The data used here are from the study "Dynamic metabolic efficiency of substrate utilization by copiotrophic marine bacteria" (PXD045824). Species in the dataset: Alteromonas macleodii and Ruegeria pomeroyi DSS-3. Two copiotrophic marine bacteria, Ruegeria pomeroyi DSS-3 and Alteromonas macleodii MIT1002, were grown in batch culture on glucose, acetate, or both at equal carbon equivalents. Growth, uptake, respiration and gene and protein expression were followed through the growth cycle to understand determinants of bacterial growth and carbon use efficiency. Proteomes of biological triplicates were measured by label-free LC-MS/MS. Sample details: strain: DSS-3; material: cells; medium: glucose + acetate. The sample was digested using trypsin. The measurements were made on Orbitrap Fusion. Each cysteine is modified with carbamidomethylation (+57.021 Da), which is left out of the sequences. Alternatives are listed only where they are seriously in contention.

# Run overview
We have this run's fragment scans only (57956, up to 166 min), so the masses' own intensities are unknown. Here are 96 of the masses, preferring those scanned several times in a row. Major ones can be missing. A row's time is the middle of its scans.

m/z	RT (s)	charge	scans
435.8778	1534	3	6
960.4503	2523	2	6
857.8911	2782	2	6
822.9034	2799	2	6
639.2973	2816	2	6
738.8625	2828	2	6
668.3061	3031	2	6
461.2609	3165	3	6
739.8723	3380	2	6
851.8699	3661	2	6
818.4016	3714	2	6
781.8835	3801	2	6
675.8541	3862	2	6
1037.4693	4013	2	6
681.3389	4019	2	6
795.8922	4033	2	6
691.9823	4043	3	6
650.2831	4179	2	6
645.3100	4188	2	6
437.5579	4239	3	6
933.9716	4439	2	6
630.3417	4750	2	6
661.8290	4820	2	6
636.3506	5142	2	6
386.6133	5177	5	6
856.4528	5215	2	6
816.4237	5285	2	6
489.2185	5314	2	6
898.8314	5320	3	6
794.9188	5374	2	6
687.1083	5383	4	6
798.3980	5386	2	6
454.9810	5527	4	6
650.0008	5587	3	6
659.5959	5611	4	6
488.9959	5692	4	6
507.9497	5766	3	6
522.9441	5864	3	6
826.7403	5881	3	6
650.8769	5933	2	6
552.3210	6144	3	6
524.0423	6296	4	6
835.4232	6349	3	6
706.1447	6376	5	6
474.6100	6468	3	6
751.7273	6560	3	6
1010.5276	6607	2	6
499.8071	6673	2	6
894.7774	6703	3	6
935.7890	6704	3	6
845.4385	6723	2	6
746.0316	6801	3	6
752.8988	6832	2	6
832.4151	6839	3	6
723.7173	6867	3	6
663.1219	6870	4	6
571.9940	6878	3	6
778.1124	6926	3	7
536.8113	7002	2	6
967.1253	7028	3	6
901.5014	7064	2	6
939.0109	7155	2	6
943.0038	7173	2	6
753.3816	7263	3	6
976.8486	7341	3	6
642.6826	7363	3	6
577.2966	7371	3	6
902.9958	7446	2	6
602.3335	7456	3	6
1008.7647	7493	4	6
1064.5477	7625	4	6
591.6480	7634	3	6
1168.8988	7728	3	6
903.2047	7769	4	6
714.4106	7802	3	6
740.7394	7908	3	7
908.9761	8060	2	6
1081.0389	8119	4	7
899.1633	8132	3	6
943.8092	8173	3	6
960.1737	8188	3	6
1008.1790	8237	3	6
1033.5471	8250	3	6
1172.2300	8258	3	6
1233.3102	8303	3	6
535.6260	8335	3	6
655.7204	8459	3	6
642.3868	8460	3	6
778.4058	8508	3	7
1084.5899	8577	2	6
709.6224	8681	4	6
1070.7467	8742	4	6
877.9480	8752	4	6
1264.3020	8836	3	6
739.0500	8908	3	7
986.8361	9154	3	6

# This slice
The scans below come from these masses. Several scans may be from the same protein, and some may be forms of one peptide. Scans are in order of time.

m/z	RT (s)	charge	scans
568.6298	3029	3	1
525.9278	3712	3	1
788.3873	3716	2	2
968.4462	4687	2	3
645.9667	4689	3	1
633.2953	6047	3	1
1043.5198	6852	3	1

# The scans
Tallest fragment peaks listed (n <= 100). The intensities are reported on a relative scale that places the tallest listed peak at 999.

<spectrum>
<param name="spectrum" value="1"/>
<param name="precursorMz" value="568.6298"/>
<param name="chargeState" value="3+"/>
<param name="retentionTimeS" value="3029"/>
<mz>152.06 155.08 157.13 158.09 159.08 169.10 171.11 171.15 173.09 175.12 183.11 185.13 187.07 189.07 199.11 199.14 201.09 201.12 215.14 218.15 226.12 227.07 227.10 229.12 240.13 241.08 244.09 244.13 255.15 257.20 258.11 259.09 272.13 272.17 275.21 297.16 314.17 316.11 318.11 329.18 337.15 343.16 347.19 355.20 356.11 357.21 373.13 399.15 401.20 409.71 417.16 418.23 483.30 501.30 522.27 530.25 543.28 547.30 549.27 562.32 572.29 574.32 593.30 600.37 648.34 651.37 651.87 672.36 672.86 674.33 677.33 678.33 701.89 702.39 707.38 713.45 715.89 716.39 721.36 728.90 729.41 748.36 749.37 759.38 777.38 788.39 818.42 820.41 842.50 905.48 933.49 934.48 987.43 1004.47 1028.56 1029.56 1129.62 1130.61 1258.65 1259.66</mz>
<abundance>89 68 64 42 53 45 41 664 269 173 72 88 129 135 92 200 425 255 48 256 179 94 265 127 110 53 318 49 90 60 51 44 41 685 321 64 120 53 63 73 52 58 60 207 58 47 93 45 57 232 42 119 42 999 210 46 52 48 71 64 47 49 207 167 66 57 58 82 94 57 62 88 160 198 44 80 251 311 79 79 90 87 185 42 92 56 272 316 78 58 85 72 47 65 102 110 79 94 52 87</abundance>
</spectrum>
Fragment annotation:
218.15  y2
347.19  y3
418.23  y4
549.27  y5
648.34  y6
777.38  y7
905.48  y8
674.33  y12^2
788.39  y14^2
244.13  b2
357.21  b3
543.28  b5
201.12  y2-17
329.18  y3-18
759.38  y7-18
226.12  b2-18
227.10  b2-17
Peptide call: KDIADQQKEVMAEAK
Assignment confidence: 90%
From: GapR-like DNA-binding domain-containing protein (SPO1033, Q5LUM0)
Probable co-eluting peptide: VVDQETGEEIVPEKK, 3+, precursor 567.30. Ions: b2 199.14, y2 275.21, b3 314.17, y4 501.30, y5 600.37, y6 713.45, y7 842.50, b9 987.43, y9 1028.56, y11 1258.65

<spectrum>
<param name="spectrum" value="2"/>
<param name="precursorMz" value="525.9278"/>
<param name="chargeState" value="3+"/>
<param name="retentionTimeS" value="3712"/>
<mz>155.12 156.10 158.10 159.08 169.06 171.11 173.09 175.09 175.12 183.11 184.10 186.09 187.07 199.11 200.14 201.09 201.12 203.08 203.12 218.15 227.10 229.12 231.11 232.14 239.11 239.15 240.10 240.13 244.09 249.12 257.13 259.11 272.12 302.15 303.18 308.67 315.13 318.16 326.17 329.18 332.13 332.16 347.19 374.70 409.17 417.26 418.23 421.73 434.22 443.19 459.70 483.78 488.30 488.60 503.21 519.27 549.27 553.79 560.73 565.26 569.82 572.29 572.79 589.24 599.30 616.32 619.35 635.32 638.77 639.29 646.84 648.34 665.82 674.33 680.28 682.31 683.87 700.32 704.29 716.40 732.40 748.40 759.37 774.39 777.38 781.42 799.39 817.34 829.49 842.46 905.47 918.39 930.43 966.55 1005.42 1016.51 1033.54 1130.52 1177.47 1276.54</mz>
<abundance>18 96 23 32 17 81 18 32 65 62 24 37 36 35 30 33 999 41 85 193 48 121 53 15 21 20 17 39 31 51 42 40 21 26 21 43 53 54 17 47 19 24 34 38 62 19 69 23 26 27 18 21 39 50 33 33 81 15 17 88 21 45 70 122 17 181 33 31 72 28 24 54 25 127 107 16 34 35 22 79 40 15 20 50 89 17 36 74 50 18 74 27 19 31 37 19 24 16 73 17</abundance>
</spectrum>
Against scan 1, this peptide measures about 128.11 Da lighter. The peaks in common include scan 1's y2, y3, y4, y5, y6, y7, y8 and y12^2.
Fragment annotation:
218.15  y2
347.19  y3
418.23  y4
549.27  y5
648.34  y6
777.38  y7
905.47  y8
1033.54  y9
674.33  y12^2
229.12  b2
799.39  b7
200.14  y2-18
329.18  y3-18
759.37  y7-18
1016.51  y9-17
572.29  y10-18^2
572.79  y10-17^2
665.82  y12-17^2
201.12  a2
272.12  AEA internal
315.13  ADQ internal
332.13  MAE internal
443.19  ADQQ internal
Peptide call: DIADQQKEVMAEAK
Assignment confidence: 99%
From: GapR-like DNA-binding domain-containing protein (SPO1033, Q5LUM0)
Probable co-eluting peptide: VAMVGDSTHDMMAGR, 3+, precursor 526.57. Ions: b2 171.11, y1 175.12, y2 232.14, b3 302.15, y3 303.18, y4 434.22, y5 565.26, y6 680.28, y7 817.34, y8 918.39, y9 1005.42, y11 1177.47, y12 1276.54

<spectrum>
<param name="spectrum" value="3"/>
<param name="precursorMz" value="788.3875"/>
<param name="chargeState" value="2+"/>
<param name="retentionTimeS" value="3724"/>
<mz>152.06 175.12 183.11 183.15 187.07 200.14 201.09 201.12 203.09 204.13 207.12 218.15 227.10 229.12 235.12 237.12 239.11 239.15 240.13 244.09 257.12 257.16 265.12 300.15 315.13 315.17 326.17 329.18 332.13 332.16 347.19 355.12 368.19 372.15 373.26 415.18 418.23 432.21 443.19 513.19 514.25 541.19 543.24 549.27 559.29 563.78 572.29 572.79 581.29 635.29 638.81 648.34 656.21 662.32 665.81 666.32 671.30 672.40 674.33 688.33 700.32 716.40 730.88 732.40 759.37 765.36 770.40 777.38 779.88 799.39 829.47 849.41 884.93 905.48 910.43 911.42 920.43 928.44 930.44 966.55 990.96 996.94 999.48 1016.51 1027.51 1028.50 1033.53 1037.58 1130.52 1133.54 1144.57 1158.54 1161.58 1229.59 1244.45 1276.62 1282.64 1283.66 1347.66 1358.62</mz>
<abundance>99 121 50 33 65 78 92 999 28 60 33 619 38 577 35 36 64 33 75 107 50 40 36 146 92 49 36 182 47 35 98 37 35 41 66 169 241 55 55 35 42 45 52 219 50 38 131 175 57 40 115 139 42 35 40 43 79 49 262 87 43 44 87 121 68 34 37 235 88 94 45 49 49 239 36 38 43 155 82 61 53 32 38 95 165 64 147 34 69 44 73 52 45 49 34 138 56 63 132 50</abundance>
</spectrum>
The same neutral mass as scan 2, at another charge and at about the same time. The peaks in common include scan 2's y3, y4, y5, y6, y7, y8, y9 and y12^2.
Fragment annotation:
218.15  y2
347.19  y3
418.23  y4
549.27  y5
648.34  y6
777.38  y7
905.48  y8
1033.53  y9
1161.58  y10
1276.62  y11
638.81  y11^2
1347.66  y12
674.33  y12^2
730.88  y13^2
229.12  b2
300.15  b3
415.18  b4
543.24  b5
671.30  b6
799.39  b7
928.44  b8
1027.51  b9
514.25  b9^2
1158.54  b10
1229.59  b11
1358.62  b12
200.14  y2-18
329.18  y3-18
759.37  y7-18
1016.51  y9-17
1144.57  y10-17
572.29  y10-18^2
572.79  y10-17^2
665.81  y12-17^2
910.43  b8-18
911.42  b8-17
201.12  a2
779.88  parent-17^2
187.07  AD internal
201.09  AE internal
203.09  MA internal
244.09  DQ internal
257.12  QQ internal
257.16  QK internal
315.13  ADQ internal
332.13  MAE internal
372.15  DQQ internal
443.19  ADQQ internal
Peptide call: DIADQQKEVMAEAK
Assignment confidence: 99%
From: GapR-like DNA-binding domain-containing protein (SPO1033, Q5LUM0)

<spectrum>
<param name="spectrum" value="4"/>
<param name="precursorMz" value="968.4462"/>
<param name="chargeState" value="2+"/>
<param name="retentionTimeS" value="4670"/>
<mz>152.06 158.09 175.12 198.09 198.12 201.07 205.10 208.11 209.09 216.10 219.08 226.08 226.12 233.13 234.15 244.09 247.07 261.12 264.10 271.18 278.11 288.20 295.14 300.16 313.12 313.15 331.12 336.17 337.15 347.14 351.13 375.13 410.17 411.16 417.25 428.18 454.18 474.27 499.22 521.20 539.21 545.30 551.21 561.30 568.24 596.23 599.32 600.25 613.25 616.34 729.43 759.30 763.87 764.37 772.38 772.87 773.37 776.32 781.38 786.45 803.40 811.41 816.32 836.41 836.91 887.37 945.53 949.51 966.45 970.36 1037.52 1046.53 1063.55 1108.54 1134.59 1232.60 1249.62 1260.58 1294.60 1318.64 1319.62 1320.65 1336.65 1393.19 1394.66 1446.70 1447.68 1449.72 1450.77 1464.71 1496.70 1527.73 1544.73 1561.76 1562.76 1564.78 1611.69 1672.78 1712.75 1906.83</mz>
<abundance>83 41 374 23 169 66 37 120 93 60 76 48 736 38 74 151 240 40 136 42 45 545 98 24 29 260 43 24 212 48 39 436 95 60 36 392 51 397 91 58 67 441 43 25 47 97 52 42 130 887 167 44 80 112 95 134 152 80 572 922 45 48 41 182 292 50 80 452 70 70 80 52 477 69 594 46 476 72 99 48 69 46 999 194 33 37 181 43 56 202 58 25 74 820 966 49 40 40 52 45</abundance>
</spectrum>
Fragment annotation:
175.12  y1
288.20  y2
417.25  y3
474.27  y4
545.30  y5
616.34  y6
729.43  y7
786.45  y8
949.51  y9
1063.55  y10
1134.59  y11
1249.62  y12
1336.65  y13
1464.71  y14
1561.76  y15
781.38  y15^2
247.07  b2
375.13  b3
600.25  b5
158.09  y1-17
271.18  y2-17
599.32  y6-17
1046.53  y10-17
1232.60  y12-17
1318.64  y13-18
1319.62  y13-17
1446.70  y14-18
1447.68  y14-17
1544.73  y15-17
772.38  y15-18^2
772.87  y15-17^2
1672.78  y16-17
836.41  y16-18^2
454.18  b4-18
970.36  b9-17
219.08  a2
347.14  a3
198.09  QS-18 internal
198.12  QP-28 internal
216.10  QS internal
226.12  QP internal
244.09  DQ internal
278.11  NY internal
295.14  PQS-18 internal
300.16  GEL internal
313.12  QSD-18 internal
313.15  PQS internal
331.12  QSD internal
428.18  PQSD internal
499.22  PQSDA internal
613.25  PQSDAN internal
773.37  y15-17^2 13C
836.91  y16-18^2 13C
1562.76  y15 13C
Peptide call: MDQPQSDANYGIAAGELR
Assignment confidence: 99%
From: GapR-like DNA-binding domain-containing protein (SPO1033, Q5LUM0)

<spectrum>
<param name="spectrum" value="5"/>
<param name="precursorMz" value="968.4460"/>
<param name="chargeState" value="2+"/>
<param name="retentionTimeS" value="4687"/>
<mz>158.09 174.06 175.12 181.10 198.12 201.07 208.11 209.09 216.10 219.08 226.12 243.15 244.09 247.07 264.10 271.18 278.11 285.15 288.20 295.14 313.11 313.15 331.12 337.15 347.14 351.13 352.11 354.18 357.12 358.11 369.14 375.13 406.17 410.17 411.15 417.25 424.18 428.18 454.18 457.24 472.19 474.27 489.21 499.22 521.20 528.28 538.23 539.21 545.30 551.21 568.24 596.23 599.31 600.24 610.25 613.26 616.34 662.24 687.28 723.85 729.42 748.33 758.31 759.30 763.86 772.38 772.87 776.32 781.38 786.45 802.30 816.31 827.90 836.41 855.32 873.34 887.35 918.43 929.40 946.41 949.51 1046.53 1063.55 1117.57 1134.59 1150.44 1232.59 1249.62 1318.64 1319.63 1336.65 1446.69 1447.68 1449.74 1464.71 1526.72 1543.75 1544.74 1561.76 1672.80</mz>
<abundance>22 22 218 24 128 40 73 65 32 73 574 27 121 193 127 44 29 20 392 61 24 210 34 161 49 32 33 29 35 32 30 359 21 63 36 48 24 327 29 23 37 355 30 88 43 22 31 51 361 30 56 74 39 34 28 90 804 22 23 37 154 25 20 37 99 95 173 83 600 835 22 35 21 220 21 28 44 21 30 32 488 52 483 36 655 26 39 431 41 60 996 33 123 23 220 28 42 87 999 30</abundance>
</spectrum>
The same precursor as scan 4 and at about the same time. Shared peaks include that scan's y9, y10, y11, y12, y13, y14, y15 and y15^2.
Fragment annotation:
175.12  y1
288.20  y2
417.25  y3
474.27  y4
545.30  y5
616.34  y6
729.42  y7
786.45  y8
949.51  y9
1063.55  y10
1134.59  y11
1249.62  y12
1336.65  y13
1464.71  y14
1561.76  y15
781.38  y15^2
247.07  b2
375.13  b3
472.19  b4
600.24  b5
687.28  b6
802.30  b7
873.34  b8
1150.44  b10
158.09  y1-17
271.18  y2-17
457.24  y4-17
528.28  y5-17
599.31  y6-17
1046.53  y10-17
1117.57  y11-17
1232.59  y12-17
1318.64  y13-18
1319.63  y13-17
1446.69  y14-18
1447.68  y14-17
723.85  y14-18^2
1543.75  y15-18
1544.74  y15-17
772.38  y15-18^2
772.87  y15-17^2
1672.80  y16-17
836.41  y16-18^2
357.12  b3-18
358.11  b3-17
454.18  b4-18
855.32  b8-18
219.08  a2
347.14  a3
198.12  QP-28 internal
216.10  QS internal
226.12  QP internal
244.09  DQ internal
278.11  NY internal
295.14  PQS-18 internal
313.11  QSD-18 internal
313.15  PQS internal
331.12  QSD internal
354.18  QPQ internal
406.17  ANYG internal
428.18  PQSD internal
499.22  PQSDA internal
613.26  PQSDAN internal
Peptide call: MDQPQSDANYGIAAGELR
Assignment confidence: 99%
From: GapR-like DNA-binding domain-containing protein (SPO1033, Q5LUM0)

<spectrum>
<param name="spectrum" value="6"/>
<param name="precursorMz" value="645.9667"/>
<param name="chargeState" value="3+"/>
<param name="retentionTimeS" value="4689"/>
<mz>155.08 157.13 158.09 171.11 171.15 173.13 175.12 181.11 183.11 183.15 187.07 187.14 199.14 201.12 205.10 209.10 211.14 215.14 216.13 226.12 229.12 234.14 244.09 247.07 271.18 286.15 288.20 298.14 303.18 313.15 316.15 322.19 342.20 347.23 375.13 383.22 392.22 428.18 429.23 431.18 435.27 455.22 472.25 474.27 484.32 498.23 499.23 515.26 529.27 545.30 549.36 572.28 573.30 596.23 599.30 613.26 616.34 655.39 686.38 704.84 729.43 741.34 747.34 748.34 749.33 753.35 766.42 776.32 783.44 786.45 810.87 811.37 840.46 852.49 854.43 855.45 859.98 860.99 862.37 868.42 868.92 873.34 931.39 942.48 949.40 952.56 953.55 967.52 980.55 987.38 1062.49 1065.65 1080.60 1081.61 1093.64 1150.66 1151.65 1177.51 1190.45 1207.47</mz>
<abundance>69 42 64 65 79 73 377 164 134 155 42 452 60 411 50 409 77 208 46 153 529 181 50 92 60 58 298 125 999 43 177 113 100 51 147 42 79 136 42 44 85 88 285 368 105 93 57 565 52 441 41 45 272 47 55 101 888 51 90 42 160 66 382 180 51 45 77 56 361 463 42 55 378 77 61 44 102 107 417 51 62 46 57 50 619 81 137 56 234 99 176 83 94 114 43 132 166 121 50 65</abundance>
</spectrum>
Same neutral mass as scan 4, in a different charge state and at about the same time. Recurring here: scan 4's b3, y1, y2, y4, y5, y6, y7 and y8.
Fragment annotation:
175.12  y1
288.20  y2
474.27  y4
545.30  y5
616.34  y6
729.43  y7
786.45  y8
247.07  b2
375.13  b3
873.34  b8
987.38  b9
1207.47  b11
158.09  y1-17
271.18  y2-17
1190.45  b11-17
313.15  PQS internal
428.18  PQSD internal
613.26  PQSDAN internal
Peptide call: MDQPQSDANYGIAAGELR
Assignment confidence: 99%
From: GapR-like DNA-binding domain-containing protein (SPO1033, Q5LUM0)

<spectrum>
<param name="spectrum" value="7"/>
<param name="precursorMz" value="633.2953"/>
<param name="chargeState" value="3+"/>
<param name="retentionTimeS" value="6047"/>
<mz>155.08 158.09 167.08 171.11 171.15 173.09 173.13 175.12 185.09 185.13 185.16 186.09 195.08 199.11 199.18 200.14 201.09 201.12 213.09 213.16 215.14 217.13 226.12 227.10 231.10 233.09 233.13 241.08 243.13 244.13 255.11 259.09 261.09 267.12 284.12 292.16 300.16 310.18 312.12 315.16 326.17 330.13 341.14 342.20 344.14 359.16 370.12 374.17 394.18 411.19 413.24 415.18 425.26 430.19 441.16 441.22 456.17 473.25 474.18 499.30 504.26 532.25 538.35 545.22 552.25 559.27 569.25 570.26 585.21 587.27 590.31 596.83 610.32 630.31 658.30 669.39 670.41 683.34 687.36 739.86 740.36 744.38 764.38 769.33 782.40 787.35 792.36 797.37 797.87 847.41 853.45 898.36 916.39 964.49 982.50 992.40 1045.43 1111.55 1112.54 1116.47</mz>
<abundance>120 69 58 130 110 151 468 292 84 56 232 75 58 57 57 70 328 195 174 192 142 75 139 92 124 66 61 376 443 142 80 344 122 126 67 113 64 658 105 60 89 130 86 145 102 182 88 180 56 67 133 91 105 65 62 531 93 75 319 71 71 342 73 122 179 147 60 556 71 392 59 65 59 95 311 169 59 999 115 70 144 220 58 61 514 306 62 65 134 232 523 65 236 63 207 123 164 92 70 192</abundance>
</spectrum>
Fragment annotation:
310.18  y2
441.22  y3
570.26  y4
683.34  y5
782.40  y6
853.45  y7
982.50  y8
244.13  b2
359.16  b3
474.18  b4
587.27  b5
658.30  b6
787.35  b7
394.18  b7^2
916.39  b8
1045.43  b9
1116.47  b10
292.16  y2-18
552.25  y4-18
964.49  y8-18
226.12  b2-18
227.10  b2-17
341.14  b3-18
456.17  b4-18
569.25  b5-18
769.33  b7-18
559.27  a5
630.31  a6
171.11  AV internal
173.09  AE-28 internal
185.13  IA internal
185.16  VL-28 internal
201.09  AE internal
213.16  VL internal
215.14  LE-28 internal
231.10  EE-28 internal
233.09  EM-28 internal
241.08  EE-18 internal
243.13  LE internal
259.09  EE internal
261.09  EM internal
300.16  DIA internal
312.12  AEE-18 internal
330.13  AEE internal
342.20  VLE internal
344.14  DDI internal
374.17  LEM internal
413.24  EAVL internal
415.18  DDIA internal
Peptide call: DKDDIAEEEAVLEMYK
Assignment confidence: 99%
From: GapR-like DNA-binding domain-containing protein (SPO1033, Q5LUM0)
Probable co-eluting peptide: DRPYPYDQGSSGPEEALMLLHR, 4+, precursor 633.56. Ions: y1 175.12, y3 425.26, b4 532.25, y4 538.35, b6 792.36

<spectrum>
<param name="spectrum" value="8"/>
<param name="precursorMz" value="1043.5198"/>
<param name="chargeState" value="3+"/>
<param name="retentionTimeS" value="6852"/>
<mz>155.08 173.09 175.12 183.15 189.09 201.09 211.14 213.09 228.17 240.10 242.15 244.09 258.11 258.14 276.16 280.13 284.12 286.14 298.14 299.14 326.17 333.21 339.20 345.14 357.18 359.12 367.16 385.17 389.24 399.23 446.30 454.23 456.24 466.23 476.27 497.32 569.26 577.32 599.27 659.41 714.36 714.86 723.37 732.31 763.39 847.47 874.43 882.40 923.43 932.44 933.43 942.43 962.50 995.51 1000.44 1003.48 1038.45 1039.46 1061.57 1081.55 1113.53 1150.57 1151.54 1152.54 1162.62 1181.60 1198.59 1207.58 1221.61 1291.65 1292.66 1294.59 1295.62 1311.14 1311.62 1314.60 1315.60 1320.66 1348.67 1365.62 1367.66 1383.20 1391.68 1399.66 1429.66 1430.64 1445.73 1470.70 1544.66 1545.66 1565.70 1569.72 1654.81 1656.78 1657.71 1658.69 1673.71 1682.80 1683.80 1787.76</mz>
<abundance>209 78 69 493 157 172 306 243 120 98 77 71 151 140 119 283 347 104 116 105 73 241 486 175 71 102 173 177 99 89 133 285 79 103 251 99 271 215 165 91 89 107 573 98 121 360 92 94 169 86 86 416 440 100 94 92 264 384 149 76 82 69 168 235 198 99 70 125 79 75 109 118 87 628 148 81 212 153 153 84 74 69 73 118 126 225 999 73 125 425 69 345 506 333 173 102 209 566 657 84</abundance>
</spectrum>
Fragment annotation: none made
Peptide call: unknown
Part of the spectrum fits: STSSPDIYTRGEAFGIPGETVDGMNVLSVK, 3+, precursor 1043.18. Ions: b2 189.09, y3 333.21, y4 446.30, y6 659.41, y8 847.47, y9 962.50, y10 1061.57, y11 1162.62, y12 1291.65, b12 1294.59, y13 1348.67, b13 1365.62, y14 1445.73, b15 1569.72, b16 1682.80

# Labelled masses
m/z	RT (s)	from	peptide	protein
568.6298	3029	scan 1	KDIADQQKEVMAEAK	GapR-like DNA-binding domain-containing protein (Q5LUM0)
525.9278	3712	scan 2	DIADQQKEVMAEAK	GapR-like DNA-binding domain-containing protein (Q5LUM0)
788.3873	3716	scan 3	DIADQQKEVMAEAK	GapR-like DNA-binding domain-containing protein (Q5LUM0)
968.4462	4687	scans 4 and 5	MDQPQSDANYGIAAGELR	GapR-like DNA-binding domain-containing protein (Q5LUM0)
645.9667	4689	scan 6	MDQPQSDANYGIAAGELR	GapR-like DNA-binding domain-containing protein (Q5LUM0)
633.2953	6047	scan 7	DKDDIAEEEAVLEMYK	GapR-like DNA-binding domain-containing protein (Q5LUM0)
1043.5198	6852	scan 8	unknown	-

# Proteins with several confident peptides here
- Scans 1, 2, 3, 4, 5, 6 and 7: 4 peptides of GapR-like DNA-binding domain-containing protein (SPO1033, Q5LUM0). These scans cover residues 1-18, 32-46 and 65-80 of its 86 residues.